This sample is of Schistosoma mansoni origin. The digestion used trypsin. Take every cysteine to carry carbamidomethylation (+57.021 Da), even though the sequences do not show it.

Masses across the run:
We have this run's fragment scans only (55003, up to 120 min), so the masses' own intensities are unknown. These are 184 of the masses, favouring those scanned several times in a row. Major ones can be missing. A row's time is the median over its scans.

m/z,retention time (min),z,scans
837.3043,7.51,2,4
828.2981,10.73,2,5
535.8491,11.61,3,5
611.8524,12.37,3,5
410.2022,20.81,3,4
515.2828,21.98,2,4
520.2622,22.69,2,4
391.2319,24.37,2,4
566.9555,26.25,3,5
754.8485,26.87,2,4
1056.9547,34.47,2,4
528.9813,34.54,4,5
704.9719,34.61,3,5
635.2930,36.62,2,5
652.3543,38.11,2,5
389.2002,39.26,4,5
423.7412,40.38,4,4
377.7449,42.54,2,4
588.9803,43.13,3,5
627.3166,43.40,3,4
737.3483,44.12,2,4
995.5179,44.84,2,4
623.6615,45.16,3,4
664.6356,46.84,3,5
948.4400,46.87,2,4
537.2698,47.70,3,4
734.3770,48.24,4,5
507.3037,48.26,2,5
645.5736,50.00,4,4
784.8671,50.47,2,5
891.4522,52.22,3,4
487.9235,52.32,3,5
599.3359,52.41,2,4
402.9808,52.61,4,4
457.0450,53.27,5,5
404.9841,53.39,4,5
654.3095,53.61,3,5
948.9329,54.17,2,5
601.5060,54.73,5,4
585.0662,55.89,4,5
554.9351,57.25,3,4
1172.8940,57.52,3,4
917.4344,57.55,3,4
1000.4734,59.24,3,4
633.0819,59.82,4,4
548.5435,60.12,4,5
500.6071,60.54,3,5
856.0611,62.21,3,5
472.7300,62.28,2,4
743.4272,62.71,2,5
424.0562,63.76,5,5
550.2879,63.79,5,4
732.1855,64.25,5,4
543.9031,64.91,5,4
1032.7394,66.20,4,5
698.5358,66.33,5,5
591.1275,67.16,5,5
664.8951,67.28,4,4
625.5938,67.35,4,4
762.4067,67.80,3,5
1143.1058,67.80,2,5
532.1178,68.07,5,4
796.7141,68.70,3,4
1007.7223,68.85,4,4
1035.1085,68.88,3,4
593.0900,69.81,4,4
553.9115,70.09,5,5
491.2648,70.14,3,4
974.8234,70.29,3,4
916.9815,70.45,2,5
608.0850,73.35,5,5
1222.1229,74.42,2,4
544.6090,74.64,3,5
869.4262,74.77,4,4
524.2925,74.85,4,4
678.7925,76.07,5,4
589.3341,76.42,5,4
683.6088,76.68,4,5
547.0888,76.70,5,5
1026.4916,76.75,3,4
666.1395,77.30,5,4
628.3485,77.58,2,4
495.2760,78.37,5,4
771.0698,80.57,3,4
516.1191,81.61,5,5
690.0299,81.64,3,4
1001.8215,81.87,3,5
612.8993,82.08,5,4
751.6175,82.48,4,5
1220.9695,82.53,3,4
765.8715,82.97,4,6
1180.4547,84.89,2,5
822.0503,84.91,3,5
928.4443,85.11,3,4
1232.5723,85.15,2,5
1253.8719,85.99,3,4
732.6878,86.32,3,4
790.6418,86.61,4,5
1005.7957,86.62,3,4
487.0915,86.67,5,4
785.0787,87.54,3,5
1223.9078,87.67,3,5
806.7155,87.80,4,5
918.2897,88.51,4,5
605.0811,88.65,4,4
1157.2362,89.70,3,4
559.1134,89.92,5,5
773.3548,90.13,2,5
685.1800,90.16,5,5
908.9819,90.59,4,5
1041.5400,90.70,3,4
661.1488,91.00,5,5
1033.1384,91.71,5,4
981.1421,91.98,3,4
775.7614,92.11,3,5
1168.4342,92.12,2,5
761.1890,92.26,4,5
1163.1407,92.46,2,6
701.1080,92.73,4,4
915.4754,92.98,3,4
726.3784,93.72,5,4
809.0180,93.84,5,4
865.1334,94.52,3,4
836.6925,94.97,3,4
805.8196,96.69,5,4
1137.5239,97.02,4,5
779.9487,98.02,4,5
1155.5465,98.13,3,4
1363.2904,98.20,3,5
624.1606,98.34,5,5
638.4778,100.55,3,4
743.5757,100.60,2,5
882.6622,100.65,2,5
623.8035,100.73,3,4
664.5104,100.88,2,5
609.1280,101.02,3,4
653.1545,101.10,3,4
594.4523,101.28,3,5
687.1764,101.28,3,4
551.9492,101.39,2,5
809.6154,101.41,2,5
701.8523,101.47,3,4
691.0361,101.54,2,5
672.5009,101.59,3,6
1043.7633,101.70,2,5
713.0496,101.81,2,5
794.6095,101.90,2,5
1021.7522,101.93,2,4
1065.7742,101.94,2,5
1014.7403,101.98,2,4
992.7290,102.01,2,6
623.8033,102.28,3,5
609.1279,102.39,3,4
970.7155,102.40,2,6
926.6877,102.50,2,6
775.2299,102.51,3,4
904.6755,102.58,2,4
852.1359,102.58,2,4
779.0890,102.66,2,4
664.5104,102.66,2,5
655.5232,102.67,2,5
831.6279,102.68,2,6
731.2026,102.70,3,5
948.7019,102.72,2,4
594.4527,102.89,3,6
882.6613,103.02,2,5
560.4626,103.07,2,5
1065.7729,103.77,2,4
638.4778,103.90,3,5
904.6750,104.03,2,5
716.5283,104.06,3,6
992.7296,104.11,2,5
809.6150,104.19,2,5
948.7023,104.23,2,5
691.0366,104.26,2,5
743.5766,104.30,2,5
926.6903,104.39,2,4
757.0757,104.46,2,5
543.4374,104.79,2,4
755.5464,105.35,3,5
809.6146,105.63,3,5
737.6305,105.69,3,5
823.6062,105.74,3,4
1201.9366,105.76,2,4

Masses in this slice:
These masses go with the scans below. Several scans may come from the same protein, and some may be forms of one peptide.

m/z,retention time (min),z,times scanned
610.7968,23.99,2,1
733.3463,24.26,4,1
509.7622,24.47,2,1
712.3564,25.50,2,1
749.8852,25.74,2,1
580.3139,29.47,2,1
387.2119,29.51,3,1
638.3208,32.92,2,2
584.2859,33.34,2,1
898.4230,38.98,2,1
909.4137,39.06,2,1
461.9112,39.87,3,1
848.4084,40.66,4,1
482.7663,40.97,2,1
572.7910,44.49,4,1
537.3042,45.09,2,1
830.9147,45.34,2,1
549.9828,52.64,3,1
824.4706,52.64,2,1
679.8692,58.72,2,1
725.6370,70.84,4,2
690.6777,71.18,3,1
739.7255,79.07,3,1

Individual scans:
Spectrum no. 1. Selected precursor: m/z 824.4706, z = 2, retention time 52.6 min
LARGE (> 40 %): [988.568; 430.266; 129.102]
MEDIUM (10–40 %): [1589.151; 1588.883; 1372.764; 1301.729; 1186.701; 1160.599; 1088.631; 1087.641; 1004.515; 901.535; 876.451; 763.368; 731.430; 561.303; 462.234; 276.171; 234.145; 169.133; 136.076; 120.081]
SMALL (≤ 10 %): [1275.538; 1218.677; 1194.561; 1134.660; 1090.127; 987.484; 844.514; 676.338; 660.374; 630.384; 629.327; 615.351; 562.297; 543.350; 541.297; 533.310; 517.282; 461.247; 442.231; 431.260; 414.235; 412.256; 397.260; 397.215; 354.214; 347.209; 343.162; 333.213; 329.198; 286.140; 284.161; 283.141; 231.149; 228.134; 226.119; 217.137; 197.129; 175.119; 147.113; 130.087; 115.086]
Proposed peptide: FKADVVSGLTSLPVSK (confident, 99%)
From: Titin (A0A5K4F2F1)
Peak identities: 147.113 = y1; 234.145 = y2; 333.213 = y3; 430.266 = y4; 543.350 = y5; 630.384 = y6; 731.430 = y7; 844.514 = y8; 901.535 = y9; 988.568 = y10; 1087.641 = y11; 1186.701 = y12; 1301.729 = y13; 1372.764 = y14; 276.171 = b2; 347.209 = b3; 462.234 = b4; 561.303 = b5; 660.374 = b6; 1218.677 = b12; 129.102 = y1-H2O; 130.087 = y1-NH3; 412.256 = y4-H2O; 329.198 = b3-H2O; 533.310 = a5; 169.133 = PV-CO internal; 197.129 = PV internal; 284.161 = PVS internal; 286.140 = ADV internal; 414.235 = KADV internal; 120.081 = Imm-F

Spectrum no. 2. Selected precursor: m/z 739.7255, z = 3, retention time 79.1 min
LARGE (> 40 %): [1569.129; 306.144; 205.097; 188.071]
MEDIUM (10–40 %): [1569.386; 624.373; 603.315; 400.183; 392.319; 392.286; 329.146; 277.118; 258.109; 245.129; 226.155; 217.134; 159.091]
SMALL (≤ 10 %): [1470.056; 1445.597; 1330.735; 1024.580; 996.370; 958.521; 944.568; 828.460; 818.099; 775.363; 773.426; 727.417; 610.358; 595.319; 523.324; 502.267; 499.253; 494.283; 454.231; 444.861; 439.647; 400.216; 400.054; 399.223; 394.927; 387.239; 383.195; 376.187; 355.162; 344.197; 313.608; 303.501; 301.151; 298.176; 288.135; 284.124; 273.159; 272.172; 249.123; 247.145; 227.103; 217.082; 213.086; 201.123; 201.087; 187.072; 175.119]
Proposed peptide: AGEAAVFEIPFVASPKPTVTW (probable, 90%)
From: Titin (A0A5K4F2F1)
Peak identities: 205.097 = y1; 306.144 = y2; 603.315 = y5; 828.460 = y7; 258.109 = b3; 329.146 = b4; 400.183 = b5; 499.253 = b6; 775.363 = b8; 288.135 = y2-H2O; 301.151 = a4; 298.176 = PTV internal; 344.197 = PFV internal; 376.187 = VFE internal; 399.223 = PTVT internal; 502.267 = PFVAS internal; 523.324 = PKPTV internal; 624.373 = PKPTVT internal; 159.091 = Imm-W

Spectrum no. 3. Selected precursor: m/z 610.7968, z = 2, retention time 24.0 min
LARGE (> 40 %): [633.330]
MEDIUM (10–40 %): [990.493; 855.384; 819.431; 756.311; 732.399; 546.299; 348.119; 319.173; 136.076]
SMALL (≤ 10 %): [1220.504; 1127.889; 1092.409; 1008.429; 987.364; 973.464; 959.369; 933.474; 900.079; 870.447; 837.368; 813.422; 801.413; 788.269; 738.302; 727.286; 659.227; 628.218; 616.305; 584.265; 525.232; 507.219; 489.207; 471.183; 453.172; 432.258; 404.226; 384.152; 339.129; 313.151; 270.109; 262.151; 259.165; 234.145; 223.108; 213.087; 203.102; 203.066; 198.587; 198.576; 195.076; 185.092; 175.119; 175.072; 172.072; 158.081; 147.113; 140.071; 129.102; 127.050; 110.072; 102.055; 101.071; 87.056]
Proposed peptide: ETGNSVSNLGSR (confident, 99%)
From: Macro domain-containing protein (G4V946)
Peak identities: 175.119 = y1; 262.151 = y2; 319.173 = y3; 432.258 = y4; 546.299 = y5; 633.330 = y6; 732.399 = y7; 819.431 = y8; 933.474 = y9; 990.493 = y10; 616.305 = y6-NH3; 801.413 = y8-H2O; 973.464 = y10-NH3; 213.087 = b2-H2O; 270.109 = b3-H2O; 384.152 = b4-H2O; 471.183 = b5-H2O; 102.055 = a1; 203.102 = a2; 172.072 = GN internal; 87.056 = Imm-N

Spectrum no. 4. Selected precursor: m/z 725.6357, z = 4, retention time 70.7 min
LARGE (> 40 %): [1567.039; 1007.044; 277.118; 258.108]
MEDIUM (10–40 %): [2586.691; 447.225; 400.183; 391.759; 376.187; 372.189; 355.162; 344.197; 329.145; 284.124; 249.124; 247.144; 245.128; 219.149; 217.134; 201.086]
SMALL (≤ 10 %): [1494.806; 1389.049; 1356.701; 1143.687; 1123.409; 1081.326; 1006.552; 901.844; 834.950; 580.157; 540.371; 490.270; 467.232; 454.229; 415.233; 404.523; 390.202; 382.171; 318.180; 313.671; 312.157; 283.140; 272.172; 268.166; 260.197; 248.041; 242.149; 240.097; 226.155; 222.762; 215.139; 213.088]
Relative to scan 2, the neutral mass is about 682.36 Da heavier. Shared peaks include that scan's b3, b4 and b5.
Proposed peptide: AGEAAVFEIPFVASPKPTVTWSWRPR (probable, 90%)
From: Titin (A0A5K4F2F1)
Peak identities: 272.172 = y2; 834.950 = y14++; 1006.552 = y17++; 258.108 = b3; 329.145 = b4; 400.183 = b5; 1007.044 = b20++; 240.097 = b3-H2O; 382.171 = b5-H2O; 372.189 = a5; 242.149 = AAV internal; 318.180 = AVF internal; 344.197 = PFV internal; 376.187 = VFE internal; 390.202 = FEI internal; 415.233 = PFVA internal; 447.225 = AVFE internal

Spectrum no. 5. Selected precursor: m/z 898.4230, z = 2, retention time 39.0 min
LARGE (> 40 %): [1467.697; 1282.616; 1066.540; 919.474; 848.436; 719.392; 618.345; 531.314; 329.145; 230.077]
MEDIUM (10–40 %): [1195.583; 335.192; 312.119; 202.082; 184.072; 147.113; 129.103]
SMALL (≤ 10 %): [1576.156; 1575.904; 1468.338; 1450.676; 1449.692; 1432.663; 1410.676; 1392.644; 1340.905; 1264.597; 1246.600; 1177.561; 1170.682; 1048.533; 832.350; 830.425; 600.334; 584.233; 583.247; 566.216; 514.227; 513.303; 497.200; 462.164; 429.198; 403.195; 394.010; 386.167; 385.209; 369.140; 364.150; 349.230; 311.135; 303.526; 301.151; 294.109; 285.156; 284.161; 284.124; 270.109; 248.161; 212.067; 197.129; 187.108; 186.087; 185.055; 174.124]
Proposed peptide: NDVGQSEFAETSPVSTK (confident, 99%)
From: Titin (A0A5K4F2F1)
Peak identities: 147.113 = y1; 248.161 = y2; 335.192 = y3; 531.314 = y5; 618.345 = y6; 719.392 = y7; 848.436 = y8; 919.474 = y9; 1066.540 = y10; 1195.583 = y11; 1282.616 = y12; 1410.676 = y13; 1467.697 = y14; 230.077 = b2; 329.145 = b3; 386.167 = b4; 514.227 = b5; 129.103 = y1-H2O; 513.303 = y5-H2O; 600.334 = y6-H2O; 830.425 = y8-H2O; 1048.533 = y10-H2O; 1264.597 = y12-H2O; 1449.692 = y14-H2O; 1450.676 = y14-NH3; 212.067 = b2-H2O; 311.135 = b3-H2O; 312.119 = b3-NH3; 369.140 = b4-NH3; 497.200 = b5-NH3; 583.247 = b6-H2O; 584.233 = b6-NH3; 202.082 = a2; 301.151 = a3; 186.087 = GQ internal; 187.108 = VS internal; 197.129 = PV internal; 284.161 = SPV internal; 285.156 = VGQ internal; 364.150 = SEF internal; 385.209 = TSPV internal

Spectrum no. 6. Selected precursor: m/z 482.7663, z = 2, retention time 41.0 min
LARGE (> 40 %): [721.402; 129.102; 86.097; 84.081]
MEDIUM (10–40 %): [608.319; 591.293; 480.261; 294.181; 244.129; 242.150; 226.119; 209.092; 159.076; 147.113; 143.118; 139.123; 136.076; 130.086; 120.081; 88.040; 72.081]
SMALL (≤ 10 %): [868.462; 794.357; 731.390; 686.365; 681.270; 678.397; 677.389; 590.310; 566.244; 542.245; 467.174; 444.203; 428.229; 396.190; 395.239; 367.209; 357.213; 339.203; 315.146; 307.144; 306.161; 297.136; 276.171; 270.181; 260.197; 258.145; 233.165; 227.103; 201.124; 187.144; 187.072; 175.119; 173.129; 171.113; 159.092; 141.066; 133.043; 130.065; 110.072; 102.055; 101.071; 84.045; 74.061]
Proposed peptide: DKIQWFK (confident, 99%)
From: Titin (A0A5K4F2F1)
Peak identities: 147.113 = y1; 294.181 = y2; 480.261 = y3; 608.319 = y4; 721.402 = y5; 244.129 = b2; 357.213 = b3; 129.102 = y1-H2O; 130.086 = y1-NH3; 276.171 = y2-H2O; 590.310 = y4-H2O; 591.293 = y4-NH3; 226.119 = b2-H2O; 227.103 = b2-NH3; 339.203 = b3-H2O; 88.040 = a1; 242.150 = IQ internal; 315.146 = QW internal; 428.229 = IQW internal; 84.045 = Imm-Q-NH3; 84.081 = Imm-K-NH3; 86.097 = Imm-L/I; 101.071 = Imm-Q; 120.081 = Imm-F; 159.092 = Imm-W

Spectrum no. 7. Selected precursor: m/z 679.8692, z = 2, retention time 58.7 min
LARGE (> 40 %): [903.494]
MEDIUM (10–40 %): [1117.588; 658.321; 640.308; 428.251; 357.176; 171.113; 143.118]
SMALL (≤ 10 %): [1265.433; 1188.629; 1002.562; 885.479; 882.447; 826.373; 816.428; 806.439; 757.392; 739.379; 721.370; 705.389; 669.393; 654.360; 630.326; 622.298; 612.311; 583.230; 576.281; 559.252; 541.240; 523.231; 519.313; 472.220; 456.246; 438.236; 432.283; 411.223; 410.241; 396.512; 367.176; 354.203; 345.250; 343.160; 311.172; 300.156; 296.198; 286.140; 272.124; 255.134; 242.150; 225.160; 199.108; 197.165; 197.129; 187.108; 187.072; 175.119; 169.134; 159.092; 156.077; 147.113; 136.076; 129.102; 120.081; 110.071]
Proposed peptide: GLADVPTWSSVVK (confident, 99%)
From: Macro domain-containing protein (G4V946)
Peak identities: 147.113 = y1; 345.250 = y3; 432.283 = y4; 519.313 = y5; 705.389 = y6; 806.439 = y7; 903.494 = y8; 1002.562 = y9; 1117.588 = y10; 1188.629 = y11; 171.113 = b2; 242.150 = b3; 357.176 = b4; 456.246 = b5; 129.102 = y1-H2O; 885.479 = y8-H2O; 438.236 = b5-H2O; 143.118 = a2; 428.251 = a5; 169.134 = VP-CO internal; 187.072 = AD internal; 187.108 = SV internal; 197.129 = VP internal; 199.108 = PT internal; 286.140 = ADV internal; 300.156 = LAD internal; 472.220 = PTWS internal; 559.252 = PTWSS internal; 658.321 = PTWSSV internal; 159.092 = Imm-W

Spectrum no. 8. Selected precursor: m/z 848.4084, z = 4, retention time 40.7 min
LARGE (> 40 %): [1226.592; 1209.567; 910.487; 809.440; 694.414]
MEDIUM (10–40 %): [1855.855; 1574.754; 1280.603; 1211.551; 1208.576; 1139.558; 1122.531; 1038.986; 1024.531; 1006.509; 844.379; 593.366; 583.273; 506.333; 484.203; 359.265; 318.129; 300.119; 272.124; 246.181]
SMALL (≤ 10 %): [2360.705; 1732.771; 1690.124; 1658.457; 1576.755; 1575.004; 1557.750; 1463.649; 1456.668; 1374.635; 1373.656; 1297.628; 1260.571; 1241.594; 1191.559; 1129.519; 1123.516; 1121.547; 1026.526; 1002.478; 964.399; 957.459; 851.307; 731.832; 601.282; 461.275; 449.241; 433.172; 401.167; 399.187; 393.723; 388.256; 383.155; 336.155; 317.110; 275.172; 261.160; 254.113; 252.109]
Proposed peptide: TTSETVLNNNHNHITTTNTASDNTDTSFIVK (probable, 90%)
From: (Dihydro)ceramide Synthase (LAG1) (A0A3Q0KKF1)
Peak identities: 246.181 = y2; 359.265 = y3; 506.333 = y4; 593.366 = y5; 694.414 = y6; 809.440 = y7; 910.487 = y8; 1024.531 = y9; 1139.558 = y10; 1226.592 = y11; 1297.628 = y12; 731.832 = b13++; 1121.547 = y10-H2O; 1122.531 = y10-NH3; 1208.576 = y11-H2O; 1209.567 = y11-NH3; 1280.603 = y12-NH3; 272.124 = b3-H2O; 401.167 = b4-H2O; 601.282 = b6-H2O; 1557.750 = b14-H2O; 1038.986 = b19-NH3++; 252.109 = NH internal; 261.160 = FI internal; 300.119 = TSE-H2O internal; 317.110 = SDN internal; 318.129 = TSE internal; 336.155 = TSF internal; 449.241 = TSFI internal

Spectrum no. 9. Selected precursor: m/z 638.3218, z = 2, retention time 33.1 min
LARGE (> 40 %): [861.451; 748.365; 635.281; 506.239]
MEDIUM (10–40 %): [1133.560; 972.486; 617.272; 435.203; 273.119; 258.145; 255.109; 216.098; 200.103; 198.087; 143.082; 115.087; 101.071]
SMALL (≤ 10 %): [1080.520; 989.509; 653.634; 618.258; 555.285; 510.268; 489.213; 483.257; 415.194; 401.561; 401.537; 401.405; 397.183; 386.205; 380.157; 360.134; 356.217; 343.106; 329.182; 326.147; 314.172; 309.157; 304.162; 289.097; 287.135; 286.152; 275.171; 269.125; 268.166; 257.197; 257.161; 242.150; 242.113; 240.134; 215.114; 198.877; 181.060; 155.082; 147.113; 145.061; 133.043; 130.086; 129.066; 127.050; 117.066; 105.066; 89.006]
Proposed peptide: AAGSQLLEACQK (confident, 99%)
From: Macro domain-containing protein (G4V946)
Peak identities: 147.113 = y1; 275.171 = y2; 435.203 = y3; 506.239 = y4; 635.281 = y5; 748.365 = y6; 861.451 = y7; 989.509 = y8; 1133.560 = y10; 143.082 = b2; 200.103 = b3; 287.135 = b4; 415.194 = b5; 130.086 = y1-NH3; 257.161 = y2-H2O; 258.145 = y2-NH3; 489.213 = y4-NH3; 617.272 = y5-H2O; 618.258 = y5-NH3; 972.486 = y8-NH3; 269.125 = b4-H2O; 397.183 = b5-H2O; 510.268 = b6-H2O; 115.087 = a2; 117.066 = GS-CO internal; 127.050 = GS-H2O internal; 129.066 = AG internal; 145.061 = GS internal; 198.087 = SQ-H2O internal; 216.098 = SQ internal; 242.150 = QL internal; 255.109 = GSQ-H2O internal; 273.119 = GSQ internal; 289.097 = CQ internal; 314.172 = LEA internal; 329.182 = SQL internal; 356.217 = LLE internal; 360.134 = ACQ internal; 386.205 = GSQL internal; 101.071 = Imm-Q; 133.043 = Imm-C(cam)

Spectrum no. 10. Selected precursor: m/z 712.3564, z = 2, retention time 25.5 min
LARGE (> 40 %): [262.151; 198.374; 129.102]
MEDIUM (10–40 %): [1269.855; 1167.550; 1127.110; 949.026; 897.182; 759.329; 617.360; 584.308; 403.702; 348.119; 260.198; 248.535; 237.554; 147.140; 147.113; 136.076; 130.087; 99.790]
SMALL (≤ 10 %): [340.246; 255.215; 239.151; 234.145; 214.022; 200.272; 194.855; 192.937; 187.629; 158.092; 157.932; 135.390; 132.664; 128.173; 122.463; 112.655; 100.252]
Proposed peptide: KQEEYEATNALK (probable, 90%)
From: Nefa_Nip30_N domain-containing protein (C4Q726)
Peak identities: 147.113 = y1; 260.198 = y2; 617.360 = y6; 1167.550 = y10; 129.102 = y1-H2O; 130.087 = y1-NH3; 239.151 = b2-H2O; 136.076 = Imm-Y

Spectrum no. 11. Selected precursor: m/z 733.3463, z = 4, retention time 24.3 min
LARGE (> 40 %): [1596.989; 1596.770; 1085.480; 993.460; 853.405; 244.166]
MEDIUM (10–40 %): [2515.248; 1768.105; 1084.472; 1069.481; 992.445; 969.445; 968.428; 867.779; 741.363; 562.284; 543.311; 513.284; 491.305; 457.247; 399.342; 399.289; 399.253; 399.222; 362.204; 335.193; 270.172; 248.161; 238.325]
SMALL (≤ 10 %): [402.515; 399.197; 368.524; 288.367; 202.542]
Proposed peptide: RIENNNNNDSHTNKPLTN[Deamidated]GSTCISTK (probable, 90%)
From: (Dihydro)ceramide Synthase (LAG1) (A0A3Q0KKF1)
Peak identities: 248.161 = y2; 335.193 = y3; 853.405 = y8; 968.428 = y9; 1069.481 = y10; 513.284 = b4; 741.363 = b6; 969.445 = b8; 1084.472 = b9

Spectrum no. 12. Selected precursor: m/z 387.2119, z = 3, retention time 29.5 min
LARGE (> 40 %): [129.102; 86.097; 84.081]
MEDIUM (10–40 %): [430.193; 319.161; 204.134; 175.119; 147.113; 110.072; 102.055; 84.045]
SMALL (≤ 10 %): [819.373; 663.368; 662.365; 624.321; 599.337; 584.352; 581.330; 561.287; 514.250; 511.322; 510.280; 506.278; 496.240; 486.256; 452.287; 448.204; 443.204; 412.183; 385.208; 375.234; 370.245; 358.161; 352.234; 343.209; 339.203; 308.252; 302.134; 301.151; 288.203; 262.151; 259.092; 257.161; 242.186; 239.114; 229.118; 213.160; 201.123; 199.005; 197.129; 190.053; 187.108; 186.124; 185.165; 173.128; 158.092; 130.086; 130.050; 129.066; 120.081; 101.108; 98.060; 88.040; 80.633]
Proposed peptide: IKVEELEN[Deamidated]GK (confident, 99%)
From: Titin (A0A5K4F2F1)
Peak identities: 147.113 = y1; 204.134 = y2; 319.161 = y3; 448.204 = y4; 561.287 = y5; 819.373 = y7; 242.186 = b2; 599.337 = b5; 129.102 = y1-H2O; 130.086 = y1-NH3; 186.124 = y2-H2O; 187.108 = y2-NH3; 301.151 = y3-H2O; 302.134 = y3-NH3; 430.193 = y4-H2O; 452.287 = b4-H2O; 581.330 = b5-H2O; 201.123 = VE-CO internal; 229.118 = VE internal; 259.092 = EE internal; 358.161 = VEE internal; 486.256 = KVEE internal; 84.045 = Imm-E-H2O; 84.081 = Imm-K-NH3; 86.097 = Imm-L/I; 101.108 = Imm-K; 102.055 = Imm-E

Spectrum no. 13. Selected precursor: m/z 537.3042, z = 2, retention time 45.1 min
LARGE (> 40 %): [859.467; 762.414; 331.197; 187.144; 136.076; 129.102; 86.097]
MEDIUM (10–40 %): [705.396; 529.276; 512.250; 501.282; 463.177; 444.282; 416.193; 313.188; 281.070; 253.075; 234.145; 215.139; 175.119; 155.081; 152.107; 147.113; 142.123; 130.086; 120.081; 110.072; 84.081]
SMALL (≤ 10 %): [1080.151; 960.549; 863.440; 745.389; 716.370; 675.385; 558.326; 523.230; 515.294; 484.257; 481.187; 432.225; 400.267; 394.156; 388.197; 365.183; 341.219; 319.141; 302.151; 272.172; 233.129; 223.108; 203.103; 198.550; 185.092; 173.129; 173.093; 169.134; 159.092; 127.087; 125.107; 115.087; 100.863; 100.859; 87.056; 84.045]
Proposed peptide: LTPGFNLPSK (confident, 99%)
From: Macro domain-containing protein (G4V946)
Peak identities: 147.113 = y1; 234.145 = y2; 331.197 = y3; 444.282 = y4; 558.326 = y5; 705.396 = y6; 762.414 = y7; 859.467 = y8; 215.139 = b2; 129.102 = y1-H2O; 130.086 = y1-NH3; 313.188 = y3-H2O; 745.389 = y7-NH3; 187.144 = a2; 127.087 = PG-CO internal; 155.081 = PG internal; 185.092 = PS internal; 302.151 = PGF internal; 319.141 = GFN internal; 416.193 = PGFN internal; 432.225 = GFNL internal; 529.276 = PGFNL internal; 84.081 = Imm-K-NH3; 86.097 = Imm-L/I; 87.056 = Imm-N; 120.081 = Imm-F

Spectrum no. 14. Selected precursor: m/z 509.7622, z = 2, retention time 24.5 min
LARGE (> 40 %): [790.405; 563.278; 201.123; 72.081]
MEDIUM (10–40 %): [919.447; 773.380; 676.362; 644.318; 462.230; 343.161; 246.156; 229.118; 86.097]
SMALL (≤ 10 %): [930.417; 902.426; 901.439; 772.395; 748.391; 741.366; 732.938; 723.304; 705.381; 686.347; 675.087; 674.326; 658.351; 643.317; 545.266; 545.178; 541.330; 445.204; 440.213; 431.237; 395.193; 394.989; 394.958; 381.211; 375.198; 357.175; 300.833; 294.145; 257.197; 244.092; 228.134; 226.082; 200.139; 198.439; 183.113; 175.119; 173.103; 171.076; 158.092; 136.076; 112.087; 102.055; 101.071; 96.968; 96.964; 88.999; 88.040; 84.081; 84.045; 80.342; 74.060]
Proposed peptide: VENLTSEAR (confident, 99%)
From: Titin (A0A5K4F2F1)
Peak identities: 175.119 = y1; 246.156 = y2; 375.198 = y3; 462.230 = y4; 563.278 = y5; 676.362 = y6; 790.405 = y7; 919.447 = y8; 229.118 = b2; 343.161 = b3; 644.318 = b6; 158.092 = y1-NH3; 445.204 = y4-NH3; 545.266 = y5-H2O; 658.351 = y6-H2O; 772.395 = y7-H2O; 901.439 = y8-H2O; 902.426 = y8-NH3; 201.123 = a2; 200.139 = NL-CO internal; 226.082 = EN-H2O internal; 228.134 = NL internal; 244.092 = EN internal; 357.175 = ENL internal; 72.081 = Imm-V; 74.060 = Imm-T; 84.045 = Imm-E-H2O; 86.097 = Imm-L/I; 102.055 = Imm-E; 112.087 = Imm-R-NH3

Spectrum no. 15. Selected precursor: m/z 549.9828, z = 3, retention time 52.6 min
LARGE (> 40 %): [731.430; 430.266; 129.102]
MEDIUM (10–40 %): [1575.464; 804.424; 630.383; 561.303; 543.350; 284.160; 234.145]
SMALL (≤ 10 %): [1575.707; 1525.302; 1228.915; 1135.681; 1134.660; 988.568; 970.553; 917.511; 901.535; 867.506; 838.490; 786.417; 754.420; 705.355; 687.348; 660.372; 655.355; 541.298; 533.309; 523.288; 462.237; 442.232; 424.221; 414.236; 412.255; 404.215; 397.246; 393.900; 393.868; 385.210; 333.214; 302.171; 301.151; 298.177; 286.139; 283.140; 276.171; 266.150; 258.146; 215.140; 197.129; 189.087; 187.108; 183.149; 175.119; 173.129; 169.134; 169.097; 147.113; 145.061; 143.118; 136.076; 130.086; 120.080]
The same neutral mass as scan 1, at another charge and at about the same time. Recurring here: that scan's y2, y3, y4, y5, y6, y7, y9 and y10.
Proposed peptide: FKADVVSGLTSLPVSK (confident, 99%)
From: Titin (A0A5K4F2F1)
Peak identities: 147.113 = y1; 234.145 = y2; 333.214 = y3; 430.266 = y4; 543.350 = y5; 630.383 = y6; 731.430 = y7; 901.535 = y9; 988.568 = y10; 276.171 = b2; 462.237 = b4; 561.303 = b5; 660.372 = b6; 804.424 = b8; 917.511 = b9; 129.102 = y1-H2O; 130.086 = y1-NH3; 412.255 = y4-H2O; 970.553 = y10-H2O; 786.417 = b8-H2O; 533.309 = a5; 145.061 = SG internal; 169.097 = VS-H2O internal; 169.134 = PV-CO internal; 187.108 = VS internal; 189.087 = TS internal; 197.129 = PV internal; 215.140 = LT internal; 258.146 = SGL internal; 266.150 = PVS-H2O internal; 284.160 = PVS internal; 286.139 = ADV internal; 298.177 = SLP internal; 302.171 = LTS internal; 385.210 = ADVV internal; 397.246 = SLPV internal; 414.236 = KADV internal; 120.080 = Imm-F

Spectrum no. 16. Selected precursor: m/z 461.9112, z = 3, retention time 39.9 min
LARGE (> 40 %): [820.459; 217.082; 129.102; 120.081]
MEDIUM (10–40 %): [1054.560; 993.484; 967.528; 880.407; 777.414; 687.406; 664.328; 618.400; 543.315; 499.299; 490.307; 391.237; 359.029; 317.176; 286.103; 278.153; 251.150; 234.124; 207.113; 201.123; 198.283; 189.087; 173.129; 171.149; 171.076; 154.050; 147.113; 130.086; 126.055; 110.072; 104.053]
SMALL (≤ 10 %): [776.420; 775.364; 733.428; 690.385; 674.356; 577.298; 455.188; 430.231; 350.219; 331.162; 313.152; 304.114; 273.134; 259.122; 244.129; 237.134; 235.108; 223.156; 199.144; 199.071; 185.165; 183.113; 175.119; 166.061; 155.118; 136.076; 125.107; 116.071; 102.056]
Proposed peptide: LSESFSDKVIMK (confident, 99%)
From: Titin (A0A5K4F2F1)
Peak identities: 147.113 = y1; 278.153 = y2; 391.237 = y3; 490.307 = y4; 618.400 = y5; 733.428 = y6; 820.459 = y7; 967.528 = y8; 1054.560 = y9; 201.123 = b2; 993.484 = b9; 129.102 = y1-H2O; 130.086 = y1-NH3; 183.113 = b2-H2O; 173.129 = a2; 286.103 = SES-H2O internal; 304.114 = SES internal; 313.152 = SDK-H2O internal; 331.162 = SDK internal; 430.231 = SDKV internal; 102.056 = Imm-E; 104.053 = Imm-M; 120.081 = Imm-F

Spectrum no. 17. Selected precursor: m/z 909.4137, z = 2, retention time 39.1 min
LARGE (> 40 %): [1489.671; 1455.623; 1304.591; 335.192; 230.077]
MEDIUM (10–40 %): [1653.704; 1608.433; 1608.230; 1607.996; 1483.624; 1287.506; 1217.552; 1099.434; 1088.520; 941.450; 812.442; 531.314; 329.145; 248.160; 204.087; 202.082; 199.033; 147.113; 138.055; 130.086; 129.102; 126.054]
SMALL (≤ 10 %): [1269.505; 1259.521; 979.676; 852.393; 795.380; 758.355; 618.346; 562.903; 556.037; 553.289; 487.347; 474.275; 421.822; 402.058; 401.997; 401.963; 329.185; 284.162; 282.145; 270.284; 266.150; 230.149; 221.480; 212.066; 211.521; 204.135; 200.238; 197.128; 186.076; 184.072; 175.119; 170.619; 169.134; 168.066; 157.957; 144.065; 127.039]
Relative to scan 5, the neutral mass is about 21.98 Da heavier. The peaks in common include scan 5's b2, b3, y1, y2, y3, y5 and y6. Shifted by that mass: scan 5's y9 to 941.450, y10 to 1088.520, y11 to 1217.552, y12 to 1304.591, y14 to 1489.671.
Proposed peptide: NDVGQSEFAETSPVSTK + a sodium ion in place of a proton (+21.982 Da) (site open) (probable, 90%)
From: Titin (A0A5K4F2F1)
Peak identities: 147.113 = y1; 248.160 = y2; 335.192 = y3; 531.314 = y5; 618.346 = y6; 941.450 = y9; 1088.520 = y10; 1217.552 = y11; 1304.591 = y12; 1489.671 = y14; 852.393 = y16++; 230.077 = b2; 329.145 = b3; 1099.434 = b10; 1287.506 = b12; 1483.624 = b14; 129.102 = y1-H2O; 130.086 = y1-NH3; 230.149 = y2-H2O; 212.066 = b2-H2O; 1269.505 = b12-H2O; 1653.704 = b16-H2O; 202.082 = a2; 1259.521 = a12; 169.134 = PV-CO internal; 197.128 = PV internal; 266.150 = SPV-H2O internal; 284.162 = SPV internal

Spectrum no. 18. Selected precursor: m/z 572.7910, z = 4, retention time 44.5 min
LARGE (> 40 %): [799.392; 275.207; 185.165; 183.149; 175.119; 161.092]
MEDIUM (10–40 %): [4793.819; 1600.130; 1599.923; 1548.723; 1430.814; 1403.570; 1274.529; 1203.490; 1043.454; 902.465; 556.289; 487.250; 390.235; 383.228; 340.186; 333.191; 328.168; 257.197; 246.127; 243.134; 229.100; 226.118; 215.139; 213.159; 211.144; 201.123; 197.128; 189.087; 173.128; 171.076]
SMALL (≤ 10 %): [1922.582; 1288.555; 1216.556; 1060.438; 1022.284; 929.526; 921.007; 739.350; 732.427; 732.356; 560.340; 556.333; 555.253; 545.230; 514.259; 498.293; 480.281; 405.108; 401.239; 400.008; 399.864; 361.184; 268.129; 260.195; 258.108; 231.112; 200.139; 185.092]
Proposed peptide: LVTSPLEACEDIREDAVDKK (probable, 90%)
From: (Dihydro)ceramide Synthase (LAG1) (A0A3Q0KKF1)
Peak identities: 275.207 = y2; 390.235 = y3; 560.340 = y5; 739.350 = y12++; 1548.723 = y13; 213.159 = b2; 401.239 = b4; 498.293 = b5; 257.197 = y2-H2O; 383.228 = b4-H2O; 480.281 = b5-H2O; 185.165 = a2; 340.186 = PLE internal; 405.108 = CED internal; 514.259 = EDIR internal

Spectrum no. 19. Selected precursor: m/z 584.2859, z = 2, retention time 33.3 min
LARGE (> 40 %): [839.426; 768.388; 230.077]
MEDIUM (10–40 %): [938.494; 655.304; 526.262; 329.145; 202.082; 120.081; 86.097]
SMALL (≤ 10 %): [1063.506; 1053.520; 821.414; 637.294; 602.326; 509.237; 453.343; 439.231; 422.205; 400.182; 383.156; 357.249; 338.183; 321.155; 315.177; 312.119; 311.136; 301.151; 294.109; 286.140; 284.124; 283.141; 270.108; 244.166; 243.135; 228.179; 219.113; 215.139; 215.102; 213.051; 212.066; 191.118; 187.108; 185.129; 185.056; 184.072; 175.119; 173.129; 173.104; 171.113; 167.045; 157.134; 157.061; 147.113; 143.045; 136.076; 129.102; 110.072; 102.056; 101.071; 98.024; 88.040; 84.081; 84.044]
Proposed peptide: NDVALESTYR (confident, 99%)
From: Macro domain-containing protein (G4V946)
Peak identities: 175.119 = y1; 338.183 = y2; 439.231 = y3; 526.262 = y4; 655.304 = y5; 768.388 = y6; 839.426 = y7; 938.494 = y8; 1053.520 = y9; 230.077 = b2; 329.145 = b3; 400.182 = b4; 321.155 = y2-NH3; 422.205 = y3-NH3; 509.237 = y4-NH3; 637.294 = y5-H2O; 821.414 = y7-H2O; 212.066 = b2-H2O; 213.051 = b2-NH3; 311.136 = b3-H2O; 312.119 = b3-NH3; 383.156 = b4-NH3; 202.082 = a2; 301.151 = a3; 157.134 = AL-CO internal; 171.113 = VA internal; 185.129 = AL internal; 187.108 = DV-CO internal; 215.102 = DV internal; 215.139 = LE-CO internal; 243.135 = LE internal; 286.140 = DVA internal; 84.044 = Imm-E-H2O; 86.097 = Imm-L/I; 88.040 = Imm-D; 102.056 = Imm-E; 136.076 = Imm-Y

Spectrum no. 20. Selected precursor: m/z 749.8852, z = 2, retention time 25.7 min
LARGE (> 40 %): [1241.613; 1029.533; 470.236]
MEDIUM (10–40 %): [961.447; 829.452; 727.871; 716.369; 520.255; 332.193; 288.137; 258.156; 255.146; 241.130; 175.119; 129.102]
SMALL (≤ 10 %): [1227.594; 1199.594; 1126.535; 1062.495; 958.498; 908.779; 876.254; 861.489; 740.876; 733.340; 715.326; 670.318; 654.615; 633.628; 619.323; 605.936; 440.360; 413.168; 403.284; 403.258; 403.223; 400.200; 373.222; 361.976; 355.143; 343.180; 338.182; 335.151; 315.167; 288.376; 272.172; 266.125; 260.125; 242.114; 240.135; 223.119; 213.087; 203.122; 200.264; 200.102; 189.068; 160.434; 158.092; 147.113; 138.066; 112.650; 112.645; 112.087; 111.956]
Proposed peptide: TRPDAELGSAQTPR (confident, 99%)
From: Titin (A0A5K4F2F1)
Peak identities: 175.119 = y1; 272.172 = y2; 373.222 = y3; 716.369 = y7; 829.452 = y8; 958.498 = y9; 1029.533 = y10; 1241.613 = y12; 258.156 = b2; 470.236 = b4; 670.318 = b6; 1227.594 = b12; 158.092 = y1-NH3; 255.146 = y2-NH3; 241.130 = b2-NH3; 338.182 = b3-NH3; 740.876 = precursor-H2O++; 200.102 = AQ internal; 213.087 = PD internal; 413.168 = PDAE internal; 112.087 = Imm-R-NH3

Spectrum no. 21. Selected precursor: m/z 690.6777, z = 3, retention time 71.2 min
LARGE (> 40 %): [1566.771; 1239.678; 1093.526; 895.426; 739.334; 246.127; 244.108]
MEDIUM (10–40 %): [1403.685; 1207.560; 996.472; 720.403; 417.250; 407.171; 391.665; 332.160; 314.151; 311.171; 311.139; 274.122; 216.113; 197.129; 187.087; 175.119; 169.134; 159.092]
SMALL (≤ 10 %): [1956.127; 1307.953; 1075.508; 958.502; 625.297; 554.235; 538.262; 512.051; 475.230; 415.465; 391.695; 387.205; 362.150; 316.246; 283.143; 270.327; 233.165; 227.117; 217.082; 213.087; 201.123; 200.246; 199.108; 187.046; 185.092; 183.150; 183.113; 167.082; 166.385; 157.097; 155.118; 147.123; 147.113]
Proposed peptide: GWYFIPVNPTGVNSSFER (confident, 99%)
From: NADH dehydrogenase [ubiquinone] 1 beta subcomplex subunit 5, mitochondrial (G4LYK7)
Peak identities: 175.119 = y1; 538.262 = y4; 625.297 = y5; 739.334 = y6; 895.426 = y8; 996.472 = y9; 1093.526 = y10; 1207.560 = y11; 1403.685 = y13; 244.108 = b2; 407.171 = b3; 554.235 = b4; 1075.508 = y10-H2O; 216.113 = a2; 157.097 = GV internal; 169.134 = PV-CO internal; 197.129 = PV internal; 199.108 = PT internal; 283.143 = YF-CO internal; 311.139 = YF internal; 311.171 = PVN internal; 159.092 = Imm-W

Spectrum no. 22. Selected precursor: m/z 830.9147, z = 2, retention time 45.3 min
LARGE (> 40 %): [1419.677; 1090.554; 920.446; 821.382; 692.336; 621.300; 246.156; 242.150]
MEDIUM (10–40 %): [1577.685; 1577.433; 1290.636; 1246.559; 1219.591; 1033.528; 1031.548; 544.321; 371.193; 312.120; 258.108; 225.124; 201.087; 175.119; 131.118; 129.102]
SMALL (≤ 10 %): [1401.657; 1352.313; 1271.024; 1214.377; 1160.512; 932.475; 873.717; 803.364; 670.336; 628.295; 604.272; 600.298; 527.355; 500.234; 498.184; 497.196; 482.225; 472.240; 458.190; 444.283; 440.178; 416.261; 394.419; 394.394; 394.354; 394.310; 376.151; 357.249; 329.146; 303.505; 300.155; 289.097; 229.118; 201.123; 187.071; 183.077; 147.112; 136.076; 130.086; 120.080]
Proposed peptide: IQEAEGIVEAPYDAR (confident, 99%)
From: Nefa_Nip30_N domain-containing protein (C4Q726)
Peak identities: 175.119 = y1; 246.156 = y2; 621.300 = y5; 692.336 = y6; 821.382 = y7; 920.446 = y8; 1033.528 = y9; 1090.554 = y10; 1219.591 = y11; 1290.636 = y12; 1419.677 = y13; 242.150 = b2; 371.193 = b3; 628.295 = b6; 604.272 = y5-NH3; 803.364 = y7-H2O; 1401.657 = y13-H2O; 225.124 = b2-NH3; 600.298 = a6; 183.077 = EA-H2O internal; 187.071 = EG internal; 201.087 = EA internal; 201.123 = VE-CO internal; 229.118 = VE internal; 258.108 = QE internal; 300.155 = EGI internal; 329.146 = QEA internal; 376.151 = PYD internal; 458.190 = QEAE internal; 136.076 = Imm-Y

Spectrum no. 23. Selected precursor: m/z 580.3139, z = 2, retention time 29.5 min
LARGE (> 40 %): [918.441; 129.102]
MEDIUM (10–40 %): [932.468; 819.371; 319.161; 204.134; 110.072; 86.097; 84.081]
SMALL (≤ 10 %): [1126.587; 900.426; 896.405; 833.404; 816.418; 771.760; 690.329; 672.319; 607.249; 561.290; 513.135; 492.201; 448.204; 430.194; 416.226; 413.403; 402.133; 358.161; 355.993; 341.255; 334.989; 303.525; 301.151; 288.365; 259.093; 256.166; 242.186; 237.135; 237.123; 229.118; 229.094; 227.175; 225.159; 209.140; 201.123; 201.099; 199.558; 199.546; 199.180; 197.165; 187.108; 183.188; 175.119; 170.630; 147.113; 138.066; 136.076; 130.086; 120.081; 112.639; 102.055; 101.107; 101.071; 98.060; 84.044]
Same neutral mass as scan 12, in a different charge state and at about the same time. Recurring here: scan 12's b2, y1, y2, y3, y4, y5 and y7.
Proposed peptide: IKVEELEN[Deamidated]GK (confident, 99%)
From: Titin (A0A5K4F2F1)
Peak identities: 147.113 = y1; 204.134 = y2; 319.161 = y3; 448.204 = y4; 561.290 = y5; 690.329 = y6; 819.371 = y7; 918.441 = y8; 242.186 = b2; 341.255 = b3; 129.102 = y1-H2O; 130.086 = y1-NH3; 187.108 = y2-NH3; 301.151 = y3-H2O; 430.194 = y4-H2O; 672.319 = y6-H2O; 900.426 = y8-H2O; 225.159 = b2-NH3; 358.161 = VEE internal; 84.044 = Imm-E-H2O; 84.081 = Imm-K-NH3; 86.097 = Imm-L/I; 101.107 = Imm-K; 102.055 = Imm-E

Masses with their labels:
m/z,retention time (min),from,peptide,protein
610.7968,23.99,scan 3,ETGNSVSNLGSR,Macro domain-containing protein (G4V946)
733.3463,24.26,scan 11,RIENNNNNDSHTNKPLTN[Deamidated]GSTCISTK,(Dihydro)ceramide Synthase (LAG1) (A0A3Q0KKF1)
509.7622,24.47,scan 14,VENLTSEAR,Titin (A0A5K4F2F1)
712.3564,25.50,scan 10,KQEEYEATNALK,Nefa_Nip30_N domain-containing protein (C4Q726)
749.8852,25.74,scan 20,TRPDAELGSAQTPR,Titin (A0A5K4F2F1)
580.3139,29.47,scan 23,IKVEELEN[Deamidated]GK,Titin (A0A5K4F2F1)
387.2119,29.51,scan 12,IKVEELEN[Deamidated]GK,Titin (A0A5K4F2F1)
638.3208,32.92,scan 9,AAGSQLLEACQK,Macro domain-containing protein (G4V946)
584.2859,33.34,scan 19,NDVALESTYR,Macro domain-containing protein (G4V946)
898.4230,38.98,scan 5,NDVGQSEFAETSPVSTK,Titin (A0A5K4F2F1)
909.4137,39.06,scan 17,NDVGQSEFAETSPVSTK + a sodium ion in place of a proton (+21.982 Da) (site open),Titin (A0A5K4F2F1)
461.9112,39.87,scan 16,LSESFSDKVIMK,Titin (A0A5K4F2F1)
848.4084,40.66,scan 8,TTSETVLNNNHNHITTTNTASDNTDTSFIVK,(Dihydro)ceramide Synthase (LAG1) (A0A3Q0KKF1)
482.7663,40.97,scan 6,DKIQWFK,Titin (A0A5K4F2F1)
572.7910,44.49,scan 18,LVTSPLEACEDIREDAVDKK,(Dihydro)ceramide Synthase (LAG1) (A0A3Q0KKF1)
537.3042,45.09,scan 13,LTPGFNLPSK,Macro domain-containing protein (G4V946)
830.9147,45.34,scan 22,IQEAEGIVEAPYDAR,Nefa_Nip30_N domain-containing protein (C4Q726)
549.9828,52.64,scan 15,FKADVVSGLTSLPVSK,Titin (A0A5K4F2F1)
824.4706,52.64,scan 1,FKADVVSGLTSLPVSK,Titin (A0A5K4F2F1)
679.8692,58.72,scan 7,GLADVPTWSSVVK,Macro domain-containing protein (G4V946)
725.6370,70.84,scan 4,AGEAAVFEIPFVASPKPTVTWSWRPR,Titin (A0A5K4F2F1)
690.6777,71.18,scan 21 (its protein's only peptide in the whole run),GWYFIPVNPTGVNSSFER,"NADH dehydrogenase [ubiquinone] 1 beta subcomplex subunit 5, mitochondrial (G4LYK7) (rests on one peptide)"
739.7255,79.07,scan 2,AGEAAVFEIPFVASPKPTVTW,Titin (A0A5K4F2F1)

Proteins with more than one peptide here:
- Scans 1, 2, 4, 5, 6, 12, 14, 15, 16, 17, 20 and 23: 9 peptides of Titin (A0A5K4F2F1). These scans cover residues 154-160, 173-182, 203-211, 834-901 and 1015-1031 of its 1078 residues.
- Scans 3, 7, 9, 13 and 19: 5 peptides of Macro domain-containing protein (G4V946). These scans cover residues 4-28, 65-76, 87-96 and 108-117 of its 194 residues.
- Scans 8, 11 and 18: 3 peptides of (Dihydro)ceramide Synthase (LAG1) (A0A3Q0KKF1). These scans cover residues 372-391, 402-432 and 436-461 of its 463 residues.
- Scans 10 and 22: 2 peptides of Nefa_Nip30_N domain-containing protein (C4Q726). These scans cover residues 16-30 and 43-54 of its 245 residues.